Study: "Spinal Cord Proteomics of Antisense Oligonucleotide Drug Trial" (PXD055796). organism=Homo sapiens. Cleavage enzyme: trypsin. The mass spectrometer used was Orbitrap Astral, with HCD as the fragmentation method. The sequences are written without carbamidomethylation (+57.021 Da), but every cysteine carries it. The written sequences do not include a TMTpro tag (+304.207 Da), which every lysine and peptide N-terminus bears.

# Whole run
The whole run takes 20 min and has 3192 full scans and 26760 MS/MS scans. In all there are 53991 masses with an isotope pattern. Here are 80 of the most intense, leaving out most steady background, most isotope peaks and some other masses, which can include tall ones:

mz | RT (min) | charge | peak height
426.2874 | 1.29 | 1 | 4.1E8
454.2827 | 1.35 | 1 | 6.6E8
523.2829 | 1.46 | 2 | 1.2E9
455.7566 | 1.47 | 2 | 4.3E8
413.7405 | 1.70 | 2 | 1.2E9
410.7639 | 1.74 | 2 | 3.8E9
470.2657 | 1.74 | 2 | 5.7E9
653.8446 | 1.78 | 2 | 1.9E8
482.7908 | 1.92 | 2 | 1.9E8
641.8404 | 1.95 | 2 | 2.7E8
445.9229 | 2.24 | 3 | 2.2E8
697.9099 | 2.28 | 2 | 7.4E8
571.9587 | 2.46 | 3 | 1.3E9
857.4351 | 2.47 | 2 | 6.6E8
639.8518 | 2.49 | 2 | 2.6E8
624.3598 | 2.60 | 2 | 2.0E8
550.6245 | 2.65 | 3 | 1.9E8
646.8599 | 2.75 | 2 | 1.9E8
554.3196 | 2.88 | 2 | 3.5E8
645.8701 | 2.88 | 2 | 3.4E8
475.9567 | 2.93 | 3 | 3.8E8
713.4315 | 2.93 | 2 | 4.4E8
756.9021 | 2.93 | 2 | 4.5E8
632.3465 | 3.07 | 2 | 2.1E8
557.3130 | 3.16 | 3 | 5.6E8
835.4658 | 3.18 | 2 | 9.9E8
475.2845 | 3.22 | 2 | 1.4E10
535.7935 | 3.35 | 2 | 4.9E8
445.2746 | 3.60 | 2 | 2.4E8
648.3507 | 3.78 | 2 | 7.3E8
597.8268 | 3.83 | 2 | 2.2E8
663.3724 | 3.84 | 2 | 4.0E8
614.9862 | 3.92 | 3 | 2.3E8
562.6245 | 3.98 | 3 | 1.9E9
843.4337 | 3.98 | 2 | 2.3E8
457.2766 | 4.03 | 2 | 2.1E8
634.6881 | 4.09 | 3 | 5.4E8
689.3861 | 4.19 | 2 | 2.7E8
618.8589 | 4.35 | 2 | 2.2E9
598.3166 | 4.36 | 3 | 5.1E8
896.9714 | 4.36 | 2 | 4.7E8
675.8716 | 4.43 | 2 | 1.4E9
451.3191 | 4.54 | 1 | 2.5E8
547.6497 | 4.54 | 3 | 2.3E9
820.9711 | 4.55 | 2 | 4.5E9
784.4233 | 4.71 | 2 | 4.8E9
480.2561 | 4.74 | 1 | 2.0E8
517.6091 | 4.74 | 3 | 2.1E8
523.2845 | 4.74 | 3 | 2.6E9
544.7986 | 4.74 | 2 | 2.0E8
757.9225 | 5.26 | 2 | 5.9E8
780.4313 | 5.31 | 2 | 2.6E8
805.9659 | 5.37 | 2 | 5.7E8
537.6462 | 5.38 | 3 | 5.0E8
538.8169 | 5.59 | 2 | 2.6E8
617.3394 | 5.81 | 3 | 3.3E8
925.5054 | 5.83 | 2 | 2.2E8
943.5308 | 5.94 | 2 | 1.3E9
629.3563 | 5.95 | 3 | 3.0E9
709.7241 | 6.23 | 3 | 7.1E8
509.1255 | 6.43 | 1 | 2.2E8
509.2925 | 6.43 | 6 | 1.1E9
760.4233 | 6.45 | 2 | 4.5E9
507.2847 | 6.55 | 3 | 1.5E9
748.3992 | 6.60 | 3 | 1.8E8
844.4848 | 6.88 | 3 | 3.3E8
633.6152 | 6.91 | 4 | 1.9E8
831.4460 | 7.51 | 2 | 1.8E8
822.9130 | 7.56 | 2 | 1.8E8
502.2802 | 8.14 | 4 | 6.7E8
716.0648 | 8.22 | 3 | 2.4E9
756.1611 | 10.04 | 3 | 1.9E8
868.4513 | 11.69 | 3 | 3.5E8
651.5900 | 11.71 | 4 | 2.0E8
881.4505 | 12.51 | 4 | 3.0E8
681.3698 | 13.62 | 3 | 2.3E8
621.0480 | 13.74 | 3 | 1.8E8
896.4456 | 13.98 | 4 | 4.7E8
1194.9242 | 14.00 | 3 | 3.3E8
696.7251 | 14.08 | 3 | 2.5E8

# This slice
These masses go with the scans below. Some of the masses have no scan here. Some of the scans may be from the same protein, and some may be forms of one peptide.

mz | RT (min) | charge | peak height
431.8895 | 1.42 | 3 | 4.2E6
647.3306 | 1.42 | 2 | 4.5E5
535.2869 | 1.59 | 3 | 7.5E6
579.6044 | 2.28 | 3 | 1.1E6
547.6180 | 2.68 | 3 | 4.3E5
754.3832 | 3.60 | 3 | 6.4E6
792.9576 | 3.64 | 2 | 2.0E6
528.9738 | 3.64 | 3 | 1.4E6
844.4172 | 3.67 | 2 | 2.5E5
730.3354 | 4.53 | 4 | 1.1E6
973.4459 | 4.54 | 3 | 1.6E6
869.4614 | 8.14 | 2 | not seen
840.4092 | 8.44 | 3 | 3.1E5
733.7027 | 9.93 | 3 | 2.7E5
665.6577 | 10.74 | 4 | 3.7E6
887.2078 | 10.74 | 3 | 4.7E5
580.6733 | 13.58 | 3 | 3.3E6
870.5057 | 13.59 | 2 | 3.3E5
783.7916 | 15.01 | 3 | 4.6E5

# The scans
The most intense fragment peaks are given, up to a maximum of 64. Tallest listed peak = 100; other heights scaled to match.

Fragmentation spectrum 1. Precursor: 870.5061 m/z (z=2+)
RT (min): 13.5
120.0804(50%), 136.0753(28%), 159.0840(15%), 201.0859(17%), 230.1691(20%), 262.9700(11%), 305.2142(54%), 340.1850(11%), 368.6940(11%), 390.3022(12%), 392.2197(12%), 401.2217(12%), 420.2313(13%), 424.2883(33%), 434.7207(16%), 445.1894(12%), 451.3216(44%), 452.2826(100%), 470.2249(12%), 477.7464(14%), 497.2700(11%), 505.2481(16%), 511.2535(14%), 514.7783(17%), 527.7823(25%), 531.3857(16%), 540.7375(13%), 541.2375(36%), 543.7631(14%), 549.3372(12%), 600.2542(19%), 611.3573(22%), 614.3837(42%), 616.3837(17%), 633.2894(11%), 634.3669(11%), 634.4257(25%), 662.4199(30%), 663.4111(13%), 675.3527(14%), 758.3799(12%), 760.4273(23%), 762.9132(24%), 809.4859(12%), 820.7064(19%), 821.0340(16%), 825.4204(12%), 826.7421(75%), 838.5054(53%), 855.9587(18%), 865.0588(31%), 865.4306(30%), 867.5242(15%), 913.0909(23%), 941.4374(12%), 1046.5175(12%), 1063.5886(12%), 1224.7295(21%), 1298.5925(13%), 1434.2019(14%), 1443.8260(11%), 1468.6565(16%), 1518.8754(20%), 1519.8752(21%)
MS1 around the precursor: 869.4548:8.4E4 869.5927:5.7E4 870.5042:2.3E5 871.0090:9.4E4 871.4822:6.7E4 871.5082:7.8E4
Peptide call: FPLFM(+15.99)AVYK
Assignment confidence: confident
Ions assigned: 451.3216 is y1; 614.3837 is y2; 452.2826 is b1; 549.3372 is b2; 662.4199 is b3; 809.4859 is b4; 867.5242 is y5-CH4SO; 1224.7295 is y8-CH4SO; 424.2883 is a1; 634.4257 is a3; 838.5054 is p-CH4SO²⁺; 505.2481 is PLFM(+15.99) internal; 675.3527 is PLFM(+15.99)AV internal; 120.0804 is Imm-F; 136.0753 is Imm-Y; 305.2142 is cleaved tag

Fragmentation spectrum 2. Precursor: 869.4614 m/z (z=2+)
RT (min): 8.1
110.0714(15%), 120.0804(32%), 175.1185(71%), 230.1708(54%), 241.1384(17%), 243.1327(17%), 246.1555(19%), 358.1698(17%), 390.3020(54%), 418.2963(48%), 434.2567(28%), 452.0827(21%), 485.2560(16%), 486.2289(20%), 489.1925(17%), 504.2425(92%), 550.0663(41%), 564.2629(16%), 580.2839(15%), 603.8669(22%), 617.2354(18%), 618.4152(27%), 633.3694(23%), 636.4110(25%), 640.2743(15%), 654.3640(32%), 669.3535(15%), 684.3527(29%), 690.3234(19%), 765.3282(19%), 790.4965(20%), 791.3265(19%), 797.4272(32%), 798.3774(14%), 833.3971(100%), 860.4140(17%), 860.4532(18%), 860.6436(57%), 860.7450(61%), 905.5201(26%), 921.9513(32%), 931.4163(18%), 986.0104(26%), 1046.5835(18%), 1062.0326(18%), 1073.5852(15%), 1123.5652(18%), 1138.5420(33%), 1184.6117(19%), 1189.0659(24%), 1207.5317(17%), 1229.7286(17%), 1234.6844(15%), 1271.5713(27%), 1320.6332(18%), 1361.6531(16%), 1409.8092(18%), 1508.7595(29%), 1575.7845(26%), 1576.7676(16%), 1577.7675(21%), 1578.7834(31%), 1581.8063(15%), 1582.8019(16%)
Peptide call: LLSATDTLDEAER
Assignment confidence: confident
Ions assigned: 175.1185 is y1; 504.2425 is y4; 833.3971 is y7; 1207.5317 is y11; 1320.6332 is y12; 418.2963 is b1; 618.4152 is b3; 790.4965 is b5; 905.5201 is b6; 1234.6844 is b9; 358.1698 is y3-NH3; 486.2289 is y4-H2O; 931.4163 is y8-NH3; 390.3020 is a1; 860.4532 is p-H2O²⁺

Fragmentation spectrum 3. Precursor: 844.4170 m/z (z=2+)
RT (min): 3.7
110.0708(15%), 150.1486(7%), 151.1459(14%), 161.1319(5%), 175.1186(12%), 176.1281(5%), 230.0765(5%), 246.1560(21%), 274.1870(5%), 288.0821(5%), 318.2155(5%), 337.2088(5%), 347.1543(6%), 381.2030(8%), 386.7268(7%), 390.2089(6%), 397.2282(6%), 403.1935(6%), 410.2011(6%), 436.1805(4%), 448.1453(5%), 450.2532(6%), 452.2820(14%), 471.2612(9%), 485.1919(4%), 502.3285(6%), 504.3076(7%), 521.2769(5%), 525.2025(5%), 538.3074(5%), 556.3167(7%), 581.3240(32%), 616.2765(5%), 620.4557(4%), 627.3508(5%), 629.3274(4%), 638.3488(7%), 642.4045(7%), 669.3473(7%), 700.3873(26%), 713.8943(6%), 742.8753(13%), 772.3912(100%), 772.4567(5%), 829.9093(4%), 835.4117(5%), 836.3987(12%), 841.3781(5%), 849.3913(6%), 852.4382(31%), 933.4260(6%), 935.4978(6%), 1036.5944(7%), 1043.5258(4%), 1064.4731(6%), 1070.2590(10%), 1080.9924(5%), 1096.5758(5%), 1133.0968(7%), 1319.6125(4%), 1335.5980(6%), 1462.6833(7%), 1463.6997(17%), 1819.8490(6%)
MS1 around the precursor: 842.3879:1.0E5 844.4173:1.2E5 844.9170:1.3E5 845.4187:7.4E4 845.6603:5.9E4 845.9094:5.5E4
Peptide call: FEGVDPQTTSM(+15.99)R
Assignment confidence: tentative
Could also be: FEGVDP(+15.99)QTTSMR, doubtful
The fragments leave the site open.
Ions assigned, taking the likeliest candidate: 175.1186 is y1; 836.3987 is y7; 452.2820 is b1; 581.3240 is b2; 638.3488 is b3; 852.4382 is b5; 772.3912 is y7-CH4SO; 835.4117 is p-H2O²⁺

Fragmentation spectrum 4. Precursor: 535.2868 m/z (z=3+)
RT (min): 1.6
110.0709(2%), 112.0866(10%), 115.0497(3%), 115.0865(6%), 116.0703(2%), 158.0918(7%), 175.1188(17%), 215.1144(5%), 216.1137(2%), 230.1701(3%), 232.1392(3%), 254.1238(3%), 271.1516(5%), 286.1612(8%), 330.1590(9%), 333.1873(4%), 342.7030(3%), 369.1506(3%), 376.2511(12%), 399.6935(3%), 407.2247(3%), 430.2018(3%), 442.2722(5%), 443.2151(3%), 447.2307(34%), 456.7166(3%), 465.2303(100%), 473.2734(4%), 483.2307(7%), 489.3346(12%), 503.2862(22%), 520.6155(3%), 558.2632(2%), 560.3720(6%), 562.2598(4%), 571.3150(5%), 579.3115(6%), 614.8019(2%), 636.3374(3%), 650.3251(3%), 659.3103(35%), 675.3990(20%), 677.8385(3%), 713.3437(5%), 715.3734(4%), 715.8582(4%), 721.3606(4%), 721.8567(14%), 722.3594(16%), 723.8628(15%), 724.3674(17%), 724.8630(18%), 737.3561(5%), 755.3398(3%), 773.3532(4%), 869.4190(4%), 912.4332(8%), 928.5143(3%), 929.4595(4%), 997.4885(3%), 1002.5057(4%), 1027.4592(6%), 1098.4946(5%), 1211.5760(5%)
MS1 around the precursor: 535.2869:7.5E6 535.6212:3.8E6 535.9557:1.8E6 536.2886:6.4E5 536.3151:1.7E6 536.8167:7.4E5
Peptide call: ALADGGRPDNTGR
Assignment confidence: confident
Ions assigned: 175.1188 is y1; 232.1392 is y2; 333.1873 is y3; 447.2307 is y4; 562.2598 is y5; 659.3103 is y6; 330.1590 is y6²⁺; 929.4595 is y9; 465.2303 is y9²⁺; 558.2632 is y11²⁺; 614.8019 is y12²⁺; 376.2511 is b1; 489.3346 is b2; 560.3720 is b3; 675.3990 is b4; 473.2734 is b7²⁺; 579.3115 is b9²⁺; 636.3374 is b10²⁺; 715.3734 is b12²⁺; 158.0918 is y1-NH3; 215.1144 is y2-NH3; 430.2018 is y4-NH3; 399.6935 is y7-NH3²⁺; 912.4332 is y9-NH3; 456.7166 is y9-NH3²⁺; 1027.4592 is y10-NH3; 1098.4946 is y11-NH3; 1211.5760 is y12-NH3; 928.5143 is b7-NH3; 115.0497 is GG internal; 271.1516 is GGR internal; 483.2307 is RPDN internal; 112.0866 is Imm-R-NH3

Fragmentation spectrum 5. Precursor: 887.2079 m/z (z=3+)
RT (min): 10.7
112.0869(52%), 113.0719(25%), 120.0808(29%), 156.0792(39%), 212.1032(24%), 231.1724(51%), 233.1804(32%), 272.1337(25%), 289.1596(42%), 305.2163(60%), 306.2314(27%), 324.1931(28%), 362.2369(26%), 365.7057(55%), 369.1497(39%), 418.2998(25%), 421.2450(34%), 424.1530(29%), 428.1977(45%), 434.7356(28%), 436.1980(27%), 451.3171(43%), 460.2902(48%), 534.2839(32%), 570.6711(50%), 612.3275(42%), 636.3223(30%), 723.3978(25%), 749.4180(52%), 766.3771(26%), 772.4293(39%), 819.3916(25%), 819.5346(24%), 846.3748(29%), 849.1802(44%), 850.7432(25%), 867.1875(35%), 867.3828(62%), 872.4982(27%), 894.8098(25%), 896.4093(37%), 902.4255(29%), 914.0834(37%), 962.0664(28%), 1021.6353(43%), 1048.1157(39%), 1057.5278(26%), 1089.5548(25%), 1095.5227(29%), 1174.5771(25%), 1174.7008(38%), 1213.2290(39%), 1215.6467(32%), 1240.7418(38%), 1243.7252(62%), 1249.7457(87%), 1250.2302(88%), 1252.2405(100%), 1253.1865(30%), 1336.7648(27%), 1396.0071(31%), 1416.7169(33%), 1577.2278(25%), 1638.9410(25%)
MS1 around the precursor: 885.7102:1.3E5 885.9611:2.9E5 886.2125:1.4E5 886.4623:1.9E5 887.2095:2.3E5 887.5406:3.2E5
Peptide call: GVDAQGTLSKIFKLGGR
Assignment confidence: tentative
Ions assigned: 289.1596 is y3; 362.2369 is b1; 272.1337 is y3-NH3; 112.0869 is Imm-R-NH3; 120.0808 is Imm-F; 305.2163 is cleaved tag

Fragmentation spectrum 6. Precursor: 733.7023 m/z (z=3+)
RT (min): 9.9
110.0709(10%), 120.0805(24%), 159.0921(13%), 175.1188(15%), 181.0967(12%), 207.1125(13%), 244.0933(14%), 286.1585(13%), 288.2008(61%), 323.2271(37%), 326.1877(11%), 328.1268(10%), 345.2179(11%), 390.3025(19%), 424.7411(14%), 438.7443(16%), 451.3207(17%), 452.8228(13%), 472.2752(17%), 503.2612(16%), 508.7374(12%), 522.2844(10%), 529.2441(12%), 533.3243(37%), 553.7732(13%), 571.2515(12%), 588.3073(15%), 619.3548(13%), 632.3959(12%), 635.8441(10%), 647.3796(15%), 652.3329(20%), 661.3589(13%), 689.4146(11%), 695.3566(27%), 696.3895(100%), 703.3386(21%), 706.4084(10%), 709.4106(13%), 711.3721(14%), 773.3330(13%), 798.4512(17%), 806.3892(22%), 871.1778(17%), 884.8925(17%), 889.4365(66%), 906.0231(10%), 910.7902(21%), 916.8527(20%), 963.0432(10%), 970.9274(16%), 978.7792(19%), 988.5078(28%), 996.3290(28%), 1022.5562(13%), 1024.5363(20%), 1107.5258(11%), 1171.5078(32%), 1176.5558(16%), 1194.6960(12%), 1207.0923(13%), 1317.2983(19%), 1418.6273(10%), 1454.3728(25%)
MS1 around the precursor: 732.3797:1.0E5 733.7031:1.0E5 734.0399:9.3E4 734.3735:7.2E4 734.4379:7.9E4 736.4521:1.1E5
Peptide call: LYDPTEGMVSVDGQDIR
Assignment confidence: fairly confident
Ions assigned: 175.1188 is y1; 288.2008 is y2; 588.3073 is y5; 703.3386 is y6; 889.4365 is y8; 988.5078 is y9; 1176.5558 is y11; 696.3895 is b3; 390.3025 is a1

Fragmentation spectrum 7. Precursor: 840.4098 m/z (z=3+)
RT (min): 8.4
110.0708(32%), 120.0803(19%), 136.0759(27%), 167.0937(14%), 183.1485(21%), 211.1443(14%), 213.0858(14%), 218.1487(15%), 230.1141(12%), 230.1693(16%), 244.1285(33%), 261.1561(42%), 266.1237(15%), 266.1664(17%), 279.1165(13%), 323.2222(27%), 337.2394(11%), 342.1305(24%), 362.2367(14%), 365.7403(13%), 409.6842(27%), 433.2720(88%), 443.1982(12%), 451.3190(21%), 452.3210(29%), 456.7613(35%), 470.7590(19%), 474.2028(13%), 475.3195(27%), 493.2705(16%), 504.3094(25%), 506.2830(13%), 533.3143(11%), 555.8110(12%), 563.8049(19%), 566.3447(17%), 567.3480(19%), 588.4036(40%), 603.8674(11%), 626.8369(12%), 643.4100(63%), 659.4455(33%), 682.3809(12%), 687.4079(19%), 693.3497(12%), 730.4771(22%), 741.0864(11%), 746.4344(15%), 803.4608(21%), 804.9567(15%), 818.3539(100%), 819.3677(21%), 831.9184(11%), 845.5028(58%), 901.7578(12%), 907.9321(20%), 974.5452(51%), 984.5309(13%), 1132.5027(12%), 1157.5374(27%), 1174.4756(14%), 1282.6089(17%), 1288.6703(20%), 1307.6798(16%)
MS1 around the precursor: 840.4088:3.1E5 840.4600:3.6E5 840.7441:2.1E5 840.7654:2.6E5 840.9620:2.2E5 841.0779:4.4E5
Peptide call: QPLPDEFGSSPLEPGACNGSR
Assignment confidence: fairly confident
Ions assigned: 818.3539 is y8; 409.6842 is y8²⁺; 474.2028 is y9²⁺; 1157.5374 is y11; 433.2720 is b1; 643.4100 is b3; 984.5309 is b6; 342.1305 is PDE internal; 120.0803 is Imm-F

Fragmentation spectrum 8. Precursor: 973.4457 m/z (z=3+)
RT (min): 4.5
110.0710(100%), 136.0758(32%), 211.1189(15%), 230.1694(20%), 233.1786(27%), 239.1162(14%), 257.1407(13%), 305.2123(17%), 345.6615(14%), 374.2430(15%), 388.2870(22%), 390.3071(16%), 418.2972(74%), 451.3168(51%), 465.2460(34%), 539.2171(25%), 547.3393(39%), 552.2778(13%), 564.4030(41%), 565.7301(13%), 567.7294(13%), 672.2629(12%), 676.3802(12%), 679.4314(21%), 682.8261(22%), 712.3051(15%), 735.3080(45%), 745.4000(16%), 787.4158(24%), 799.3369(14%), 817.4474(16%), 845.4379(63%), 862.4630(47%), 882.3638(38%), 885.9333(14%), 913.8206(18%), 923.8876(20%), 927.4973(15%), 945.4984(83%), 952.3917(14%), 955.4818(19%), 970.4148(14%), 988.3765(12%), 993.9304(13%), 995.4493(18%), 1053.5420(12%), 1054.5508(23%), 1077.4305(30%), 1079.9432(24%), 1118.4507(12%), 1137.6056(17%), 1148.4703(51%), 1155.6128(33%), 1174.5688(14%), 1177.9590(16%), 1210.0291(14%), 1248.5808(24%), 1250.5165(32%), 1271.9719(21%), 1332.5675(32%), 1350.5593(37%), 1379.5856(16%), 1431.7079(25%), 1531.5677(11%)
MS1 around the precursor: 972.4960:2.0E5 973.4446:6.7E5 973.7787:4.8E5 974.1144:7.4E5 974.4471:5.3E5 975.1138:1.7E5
Peptide call: CSCSYDATTHFETTCNDIK
Assignment confidence: confident
Ions assigned: 451.3168 is y1; 564.4030 is y2; 679.4314 is y3; 1054.5508 is y6; 1155.6128 is y7; 1431.7079 is y9; 885.9333 is y12²⁺; 465.2460 is b1; 552.2778 is b2; 712.3051 is b3; 799.3369 is b4; 1077.4305 is b6; 1148.4703 is b7; 1350.5593 is b9; 882.3638 is b12²⁺; 1177.9590 is b17²⁺; 1137.6056 is y7-H2O; 1332.5675 is b9-H2O; 735.3080 is b10-H2O²⁺; 923.8876 is b13-H2O²⁺; 110.0710 is Imm-H; 136.0758 is Imm-Y; 305.2123 is cleaved tag

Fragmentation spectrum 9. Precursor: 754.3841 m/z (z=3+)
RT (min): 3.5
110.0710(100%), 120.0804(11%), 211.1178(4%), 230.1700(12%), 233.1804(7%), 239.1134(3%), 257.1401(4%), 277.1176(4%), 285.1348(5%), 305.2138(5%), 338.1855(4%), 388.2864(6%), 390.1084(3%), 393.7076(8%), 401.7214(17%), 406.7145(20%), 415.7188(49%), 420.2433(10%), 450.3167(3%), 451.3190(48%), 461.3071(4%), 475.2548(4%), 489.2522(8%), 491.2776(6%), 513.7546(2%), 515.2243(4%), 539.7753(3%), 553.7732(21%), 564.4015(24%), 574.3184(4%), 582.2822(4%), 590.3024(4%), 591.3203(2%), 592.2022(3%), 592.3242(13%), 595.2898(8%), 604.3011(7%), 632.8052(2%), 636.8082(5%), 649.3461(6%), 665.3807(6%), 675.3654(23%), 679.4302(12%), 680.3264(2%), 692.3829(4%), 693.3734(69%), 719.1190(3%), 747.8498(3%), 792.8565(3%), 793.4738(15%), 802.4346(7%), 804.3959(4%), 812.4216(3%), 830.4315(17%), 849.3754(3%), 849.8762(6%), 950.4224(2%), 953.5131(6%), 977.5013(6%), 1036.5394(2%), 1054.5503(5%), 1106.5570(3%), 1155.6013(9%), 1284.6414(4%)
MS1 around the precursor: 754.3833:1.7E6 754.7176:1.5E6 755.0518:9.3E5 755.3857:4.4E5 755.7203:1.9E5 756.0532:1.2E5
Relative to scan 8, this peptide measures about 657.18 Da lighter. Shared peaks include that scan's y1, y2, y3, y6 and y7. Shifted by that mass, divided by the ion's charge: scan 8's b6 to 420.2433 (b1 here), b7 to 491.2776 (b2 here), b9 to 693.3734 (b4 here), b12²⁺ to 553.7732 (b7²⁺ here), b17²⁺ to 849.3754 (b12²⁺ here).
Peptide call: DATTHFETTCNDIK
Assignment confidence: confident
Ions assigned: 451.3190 is y1; 564.4015 is y2; 679.4302 is y3; 793.4738 is y4; 953.5131 is y5; 1054.5503 is y6; 1155.6013 is y7; 1284.6414 is y8; 420.2433 is b1; 491.2776 is b2; 592.3242 is b3; 693.3734 is b4; 830.4315 is b5; 415.7188 is b5²⁺; 977.5013 is b6; 489.2522 is b6²⁺; 1106.5570 is b7; 553.7732 is b7²⁺; 604.3011 is b8²⁺; 849.3754 is b12²⁺; 1036.5394 is y6-H2O; 574.3184 is b3-H2O; 675.3654 is b4-H2O; 812.4216 is b5-H2O; 406.7145 is b5-H2O²⁺; 595.2898 is b8-H2O²⁺; 665.3807 is a4; 802.4346 is a5; 211.1178 is TH-CO internal; 239.1134 is TH internal; 257.1401 is HF-CO internal; 277.1176 is FE internal; 285.1348 is HF internal; 390.1084 is CND internal; 515.2243 is THFE internal; 110.0710 is Imm-H; 120.0804 is Imm-F; 305.2138 is cleaved tag; 849.8762 is b12²⁺ iso1

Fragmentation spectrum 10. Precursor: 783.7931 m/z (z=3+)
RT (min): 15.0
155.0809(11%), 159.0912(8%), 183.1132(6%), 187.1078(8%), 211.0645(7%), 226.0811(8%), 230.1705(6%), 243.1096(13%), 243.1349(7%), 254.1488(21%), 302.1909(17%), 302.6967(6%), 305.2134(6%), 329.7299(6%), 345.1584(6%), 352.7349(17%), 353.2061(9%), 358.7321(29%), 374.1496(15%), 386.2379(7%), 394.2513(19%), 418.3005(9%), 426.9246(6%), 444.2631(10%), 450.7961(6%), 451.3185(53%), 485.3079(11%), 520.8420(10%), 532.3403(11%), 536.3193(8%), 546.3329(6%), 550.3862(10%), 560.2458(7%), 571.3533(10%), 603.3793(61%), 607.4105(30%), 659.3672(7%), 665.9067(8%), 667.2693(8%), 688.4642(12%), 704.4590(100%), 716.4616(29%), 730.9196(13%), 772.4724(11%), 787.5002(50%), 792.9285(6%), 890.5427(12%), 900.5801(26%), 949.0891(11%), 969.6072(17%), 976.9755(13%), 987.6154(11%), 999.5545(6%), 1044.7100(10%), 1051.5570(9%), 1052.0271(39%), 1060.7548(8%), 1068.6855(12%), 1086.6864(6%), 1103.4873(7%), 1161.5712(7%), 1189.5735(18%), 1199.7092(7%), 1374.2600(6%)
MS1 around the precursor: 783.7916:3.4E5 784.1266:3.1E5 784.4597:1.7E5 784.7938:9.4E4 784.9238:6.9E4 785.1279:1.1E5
Peptide call: LNALAISVMNQWPGVK
Assignment confidence: confident
Ions assigned: 451.3185 is y1; 550.3862 is y2; 607.4105 is y3; 704.4590 is y4; 352.7349 is y4²⁺; 890.5427 is y5; 418.3005 is b1; 532.3403 is b2; 603.3793 is b3; 716.4616 is b4; 787.5002 is b5; 900.5801 is b6; 987.6154 is b7; 1086.6864 is b8; 969.6072 is b7-H2O; 1068.6855 is b8-H2O; 1199.7092 is b9-H2O; 688.4642 is a4; 155.0809 is PG internal; 187.1078 is SV internal; 243.1096 is NQ internal; 254.1488 is PGV internal; 345.1584 is VMN internal; 374.1496 is MNQ internal; 159.0912 is Imm-W; 305.2134 is cleaved tag

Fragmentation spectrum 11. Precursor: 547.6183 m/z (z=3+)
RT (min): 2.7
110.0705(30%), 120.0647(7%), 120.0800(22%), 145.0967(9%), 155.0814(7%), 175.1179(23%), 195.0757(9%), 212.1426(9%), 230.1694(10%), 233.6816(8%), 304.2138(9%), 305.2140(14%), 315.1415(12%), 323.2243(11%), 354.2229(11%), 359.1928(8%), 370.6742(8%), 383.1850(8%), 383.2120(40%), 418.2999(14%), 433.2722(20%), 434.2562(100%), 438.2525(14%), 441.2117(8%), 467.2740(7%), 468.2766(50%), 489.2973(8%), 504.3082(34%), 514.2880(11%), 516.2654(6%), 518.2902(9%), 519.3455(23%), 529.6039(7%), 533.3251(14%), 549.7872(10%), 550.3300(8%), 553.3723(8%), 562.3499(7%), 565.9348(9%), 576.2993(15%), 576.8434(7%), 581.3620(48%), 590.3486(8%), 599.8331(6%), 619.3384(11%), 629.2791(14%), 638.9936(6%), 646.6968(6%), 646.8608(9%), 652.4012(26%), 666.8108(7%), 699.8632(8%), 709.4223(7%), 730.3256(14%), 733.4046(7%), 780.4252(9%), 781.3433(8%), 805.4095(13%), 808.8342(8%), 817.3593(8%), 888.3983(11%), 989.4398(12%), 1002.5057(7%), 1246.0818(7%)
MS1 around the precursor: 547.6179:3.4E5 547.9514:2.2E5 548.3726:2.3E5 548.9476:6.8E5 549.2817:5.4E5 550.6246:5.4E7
Peptide call: YLATASTMDHAR
Assignment confidence: confident
Ions assigned: 175.1179 is y1; 383.2120 is y3; 629.2791 is y5; 315.1415 is y5²⁺; 730.3256 is y6; 817.3593 is y7; 888.3983 is y8; 989.4398 is y9; 468.2766 is b1; 581.3620 is b2; 652.4012 is b3; 553.3723 is a2; 110.0705 is Imm-H; 305.2140 is cleaved tag

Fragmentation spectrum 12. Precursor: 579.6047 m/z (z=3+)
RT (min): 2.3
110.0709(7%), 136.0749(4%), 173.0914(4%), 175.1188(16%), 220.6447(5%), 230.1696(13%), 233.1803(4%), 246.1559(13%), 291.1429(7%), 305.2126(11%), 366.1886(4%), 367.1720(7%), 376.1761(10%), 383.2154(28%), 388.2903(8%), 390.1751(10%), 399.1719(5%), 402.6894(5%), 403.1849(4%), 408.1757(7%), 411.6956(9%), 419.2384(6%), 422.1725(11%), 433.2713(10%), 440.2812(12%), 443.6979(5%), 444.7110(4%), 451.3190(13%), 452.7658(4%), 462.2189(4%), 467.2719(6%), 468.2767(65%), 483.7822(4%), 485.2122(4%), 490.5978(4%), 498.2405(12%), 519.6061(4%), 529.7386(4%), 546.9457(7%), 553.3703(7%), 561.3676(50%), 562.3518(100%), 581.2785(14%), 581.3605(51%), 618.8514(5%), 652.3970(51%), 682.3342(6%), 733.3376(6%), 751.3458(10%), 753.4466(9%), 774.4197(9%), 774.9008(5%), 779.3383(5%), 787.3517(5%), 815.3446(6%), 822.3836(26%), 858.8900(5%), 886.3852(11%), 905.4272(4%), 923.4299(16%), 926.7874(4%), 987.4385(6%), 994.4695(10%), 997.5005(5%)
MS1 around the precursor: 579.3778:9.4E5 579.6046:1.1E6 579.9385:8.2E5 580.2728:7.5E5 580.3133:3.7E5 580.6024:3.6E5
Relative to scan 11, this peptide measures about 95.96 Da heavier. The peaks in common include that scan's b1, b2, b3, y1 and y3.
Peptide call: YLATAS(+79.97)TM(+15.99)DHAR
Assignment confidence: tentative
Could also be: YLATAST(+79.97)M(+15.99)DHAR, tentative
The fragments leave the site open.
Ions assigned, taking the likeliest candidate: 175.1188 is y1; 246.1559 is y2; 383.2154 is y3; 498.2405 is y4; 468.2767 is b1; 581.3605 is b2; 652.3970 is b3; 753.4466 is b4; 366.1886 is y3-NH3; 581.2785 is y5-CH4SO; 815.3446 is y7-H3PO4; 408.1757 is y7-H3PO4²⁺; 886.3852 is y8-H3PO4; 443.6979 is y8-H3PO4²⁺; 987.4385 is y9-H3PO4; 529.7386 is y10-H3PO4²⁺; 440.2812 is a1; 553.3703 is a2; 546.9457 is p-H3PO4³⁺; 173.0914 is AT internal; 110.0709 is Imm-H; 136.0749 is Imm-Y; 305.2126 is cleaved tag

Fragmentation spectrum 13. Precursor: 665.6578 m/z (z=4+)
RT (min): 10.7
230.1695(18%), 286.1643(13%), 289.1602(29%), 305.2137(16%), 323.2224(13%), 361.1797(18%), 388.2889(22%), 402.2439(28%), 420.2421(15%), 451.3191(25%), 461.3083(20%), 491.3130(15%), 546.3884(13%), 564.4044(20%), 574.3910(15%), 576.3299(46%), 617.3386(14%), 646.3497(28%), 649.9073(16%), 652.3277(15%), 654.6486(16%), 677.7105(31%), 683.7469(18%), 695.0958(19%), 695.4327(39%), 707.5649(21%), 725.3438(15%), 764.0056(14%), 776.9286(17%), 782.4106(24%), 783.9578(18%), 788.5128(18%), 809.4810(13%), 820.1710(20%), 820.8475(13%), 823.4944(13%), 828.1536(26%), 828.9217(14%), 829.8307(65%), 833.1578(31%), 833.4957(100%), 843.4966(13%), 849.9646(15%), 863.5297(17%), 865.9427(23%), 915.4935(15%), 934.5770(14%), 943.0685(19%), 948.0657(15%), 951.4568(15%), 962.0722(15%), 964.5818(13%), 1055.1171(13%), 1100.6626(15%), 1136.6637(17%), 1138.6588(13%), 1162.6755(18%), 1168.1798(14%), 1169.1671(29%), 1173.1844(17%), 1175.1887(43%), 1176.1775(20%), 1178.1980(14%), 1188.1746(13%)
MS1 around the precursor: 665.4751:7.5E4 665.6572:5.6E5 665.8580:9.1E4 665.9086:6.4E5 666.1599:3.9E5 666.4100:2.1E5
Peptide call: GVDAQGTLSKIFKLGGR
Assignment confidence: fairly confident
Ions assigned: 289.1602 is y3; 402.2439 is y4; 491.3130 is y6²⁺; 764.0056 is y8²⁺; 695.4327 is y14³⁺; 461.3083 is b2; 576.3299 is b3; 964.5818 is y6-NH3; 934.5770 is y12-NH3²⁺; 915.4935 is b7-H2O; 305.2137 is cleaved tag

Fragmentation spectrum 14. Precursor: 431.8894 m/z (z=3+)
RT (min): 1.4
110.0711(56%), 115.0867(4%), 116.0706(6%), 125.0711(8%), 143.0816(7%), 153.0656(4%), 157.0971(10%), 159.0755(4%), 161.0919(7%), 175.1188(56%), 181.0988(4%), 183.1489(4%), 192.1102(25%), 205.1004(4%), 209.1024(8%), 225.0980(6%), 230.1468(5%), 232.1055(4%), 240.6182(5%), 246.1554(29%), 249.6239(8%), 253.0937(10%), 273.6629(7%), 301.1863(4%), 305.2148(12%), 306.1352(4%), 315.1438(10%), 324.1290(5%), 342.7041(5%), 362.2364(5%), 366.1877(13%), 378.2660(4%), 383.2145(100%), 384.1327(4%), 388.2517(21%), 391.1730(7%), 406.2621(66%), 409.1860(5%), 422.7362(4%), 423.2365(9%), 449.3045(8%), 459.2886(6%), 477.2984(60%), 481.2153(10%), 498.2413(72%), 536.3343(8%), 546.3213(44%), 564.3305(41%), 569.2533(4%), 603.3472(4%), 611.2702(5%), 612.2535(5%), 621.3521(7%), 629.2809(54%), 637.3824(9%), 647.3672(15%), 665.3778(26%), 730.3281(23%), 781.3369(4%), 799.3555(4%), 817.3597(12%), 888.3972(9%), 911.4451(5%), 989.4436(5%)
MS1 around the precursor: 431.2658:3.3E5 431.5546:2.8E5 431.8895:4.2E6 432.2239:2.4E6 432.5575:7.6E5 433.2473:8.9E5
Compared with scan 11, this peptide measures about 347.19 Da lighter. Shared peaks include that scan's y1, y3, y5, y5²⁺, y6, y7 and y8.
Peptide call: TASTMDHAR
Assignment confidence: confident
Ions assigned: 175.1188 is y1; 246.1554 is y2; 383.2145 is y3; 192.1102 is y3²⁺; 498.2413 is y4; 249.6239 is y4²⁺; 629.2809 is y5; 315.1438 is y5²⁺; 730.3281 is y6; 817.3597 is y7; 409.1860 is y7²⁺; 888.3972 is y8; 406.2621 is b1; 477.2984 is b2; 564.3305 is b3; 665.3778 is b4; 911.4451 is b6; 366.1877 is y3-NH3; 481.2153 is y4-NH3; 240.6182 is y4-H2O²⁺; 611.2702 is y5-H2O; 612.2535 is y5-NH3; 306.1352 is y5-H2O²⁺; 799.3555 is y7-H2O; 459.2886 is b2-H2O; 546.3213 is b3-H2O; 647.3672 is b4-H2O; 378.2660 is a1; 449.3045 is a2; 536.3343 is a3; 637.3824 is a4; 159.0755 is AS internal; 209.1024 is HA internal; 225.0980 is DH-CO internal; 253.0937 is DH internal; 324.1290 is DHA internal; 384.1327 is MDH internal; 110.0711 is Imm-H; 305.2148 is cleaved tag

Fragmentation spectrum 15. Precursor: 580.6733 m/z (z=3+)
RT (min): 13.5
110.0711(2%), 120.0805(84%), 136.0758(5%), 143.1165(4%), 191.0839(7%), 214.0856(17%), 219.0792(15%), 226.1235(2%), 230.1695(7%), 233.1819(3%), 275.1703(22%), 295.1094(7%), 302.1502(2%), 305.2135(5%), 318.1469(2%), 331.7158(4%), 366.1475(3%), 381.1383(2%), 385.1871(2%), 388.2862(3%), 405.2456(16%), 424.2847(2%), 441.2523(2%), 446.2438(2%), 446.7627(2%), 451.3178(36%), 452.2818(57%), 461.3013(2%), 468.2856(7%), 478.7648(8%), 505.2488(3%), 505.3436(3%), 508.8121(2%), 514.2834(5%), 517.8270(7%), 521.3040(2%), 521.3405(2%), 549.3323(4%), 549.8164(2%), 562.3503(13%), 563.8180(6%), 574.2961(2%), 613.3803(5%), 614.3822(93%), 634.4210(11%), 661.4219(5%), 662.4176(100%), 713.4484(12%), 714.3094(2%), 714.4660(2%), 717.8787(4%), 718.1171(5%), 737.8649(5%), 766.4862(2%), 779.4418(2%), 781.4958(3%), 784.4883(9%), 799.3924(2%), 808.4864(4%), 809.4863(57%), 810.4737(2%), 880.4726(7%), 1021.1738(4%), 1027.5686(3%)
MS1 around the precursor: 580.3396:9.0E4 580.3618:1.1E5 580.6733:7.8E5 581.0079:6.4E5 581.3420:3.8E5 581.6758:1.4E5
The same neutral mass as scan 1, in a different charge state and at about the same time. Recurring here: scan 1's b1, b2, b3, b4, y1 and y2.
Peptide call: FPLFM(+15.99)AVYK
Assignment confidence: confident
Ions assigned: 451.3178 is y1; 614.3822 is y2; 713.4484 is y3; 784.4883 is y4; 452.2818 is b1; 549.3323 is b2; 662.4176 is b3; 809.4863 is b4; 1027.5686 is b6; 424.2847 is a1; 521.3405 is a2; 634.4210 is a3; 781.4958 is a4; 191.0839 is M(+15.99)A-CO internal; 219.0792 is M(+15.99)A internal; 295.1094 is FM(+15.99) internal; 318.1469 is M(+15.99)AV internal; 366.1475 is FM(+15.99)A internal; 505.2488 is PLFM(+15.99) internal; 120.0805 is Imm-F; 136.0758 is Imm-Y; 305.2135 is cleaved tag

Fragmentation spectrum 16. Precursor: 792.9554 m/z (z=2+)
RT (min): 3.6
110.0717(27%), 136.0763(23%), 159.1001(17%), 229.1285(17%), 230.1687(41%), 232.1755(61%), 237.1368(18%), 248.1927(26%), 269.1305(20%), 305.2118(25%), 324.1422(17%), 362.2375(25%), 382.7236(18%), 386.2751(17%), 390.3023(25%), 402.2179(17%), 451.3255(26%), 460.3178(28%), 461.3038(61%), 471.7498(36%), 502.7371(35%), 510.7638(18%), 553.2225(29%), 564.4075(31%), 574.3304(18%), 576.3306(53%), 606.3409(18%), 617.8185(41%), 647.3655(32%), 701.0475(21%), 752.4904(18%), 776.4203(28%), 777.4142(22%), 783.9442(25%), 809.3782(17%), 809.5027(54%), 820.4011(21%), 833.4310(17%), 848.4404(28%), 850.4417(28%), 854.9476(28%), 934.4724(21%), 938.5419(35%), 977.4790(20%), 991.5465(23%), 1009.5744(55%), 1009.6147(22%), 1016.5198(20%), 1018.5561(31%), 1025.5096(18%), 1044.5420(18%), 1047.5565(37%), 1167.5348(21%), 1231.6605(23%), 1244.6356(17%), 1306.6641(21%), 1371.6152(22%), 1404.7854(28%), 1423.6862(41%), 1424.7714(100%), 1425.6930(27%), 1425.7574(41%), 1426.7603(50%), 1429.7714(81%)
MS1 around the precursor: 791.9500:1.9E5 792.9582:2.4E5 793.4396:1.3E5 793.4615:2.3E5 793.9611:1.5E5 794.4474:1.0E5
Peptide call: GVDAQ(+0.98)GTLSK
Assignment confidence: confident
Ions assigned: 451.3255 is y1; 752.4904 is y4; 809.5027 is y5; 938.5419 is y6; 1009.5744 is y7; 362.2375 is b1; 461.3038 is b2; 576.3306 is b3; 647.3655 is b4; 776.4203 is b5; 833.4310 is b6; 934.4724 is b7; 1047.5565 is b8; 783.9442 is p-H2O²⁺; 305.2118 is cleaved tag

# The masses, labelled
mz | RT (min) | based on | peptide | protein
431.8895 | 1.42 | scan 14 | TASTMDHAR | MBP
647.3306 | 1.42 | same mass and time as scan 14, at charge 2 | TASTMDHAR | MBP
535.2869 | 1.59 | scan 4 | ALADGGRPDNTGR | AARS1
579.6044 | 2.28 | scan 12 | YLATAS(+79.97)TM(+15.99)DHAR (site uncertain) | MBP
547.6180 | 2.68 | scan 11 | YLATASTMDHAR | MBP
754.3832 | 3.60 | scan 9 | DATTHFETTCNDIK | GDI1
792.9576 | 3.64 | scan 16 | GVDAQ(+0.98)GTLSK | MBP
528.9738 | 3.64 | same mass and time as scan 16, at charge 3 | GVDAQ(+0.98)GTLSK | MBP
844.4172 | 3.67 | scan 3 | FEGVDPQTTSM(+15.99)R (uncertain) | GDI1, if the peptide is right
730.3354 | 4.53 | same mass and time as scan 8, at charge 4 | CSCSYDATTHFETTCNDIK | GDI1
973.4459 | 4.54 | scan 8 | CSCSYDATTHFETTCNDIK | GDI1
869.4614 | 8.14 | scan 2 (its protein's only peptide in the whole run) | LLSATDTLDEAER | ACHE (rests on one peptide)
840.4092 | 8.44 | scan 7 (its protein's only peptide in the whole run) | QPLPDEFGSSPLEPGACNGSR | USP4 (rests on one peptide)
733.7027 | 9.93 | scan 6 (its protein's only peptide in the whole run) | LYDPTEGMVSVDGQDIR | ABCB1 (rests on one peptide)
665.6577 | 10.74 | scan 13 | GVDAQGTLSKIFKLGGR | MBP
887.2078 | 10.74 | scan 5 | GVDAQGTLSKIFKLGGR (uncertain) | MBP, if the peptide is right
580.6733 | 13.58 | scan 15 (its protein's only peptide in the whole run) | FPLFM(+15.99)AVYK | GPD1 (rests on one peptide)
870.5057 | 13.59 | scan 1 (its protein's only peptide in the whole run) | FPLFM(+15.99)AVYK | GPD1 (rests on one peptide)
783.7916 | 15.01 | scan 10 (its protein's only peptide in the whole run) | LNALAISVMNQWPGVK | SHH (rests on one peptide)

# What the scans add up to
- Scans 8 and 9: 2 peptides of Rab GDP dissociation inhibitor alpha (GDI1, P31150). These scans cover residues 400-418 of its 447 residues. Scan 3 may belong here too.
- Scans 11, 12, 13, 14 and 16: 4 peptides of Myelin basic protein (MBP, P02686). These scans cover residues 148-159 and 277-293 of its 304 residues. Scan 5 may belong here too.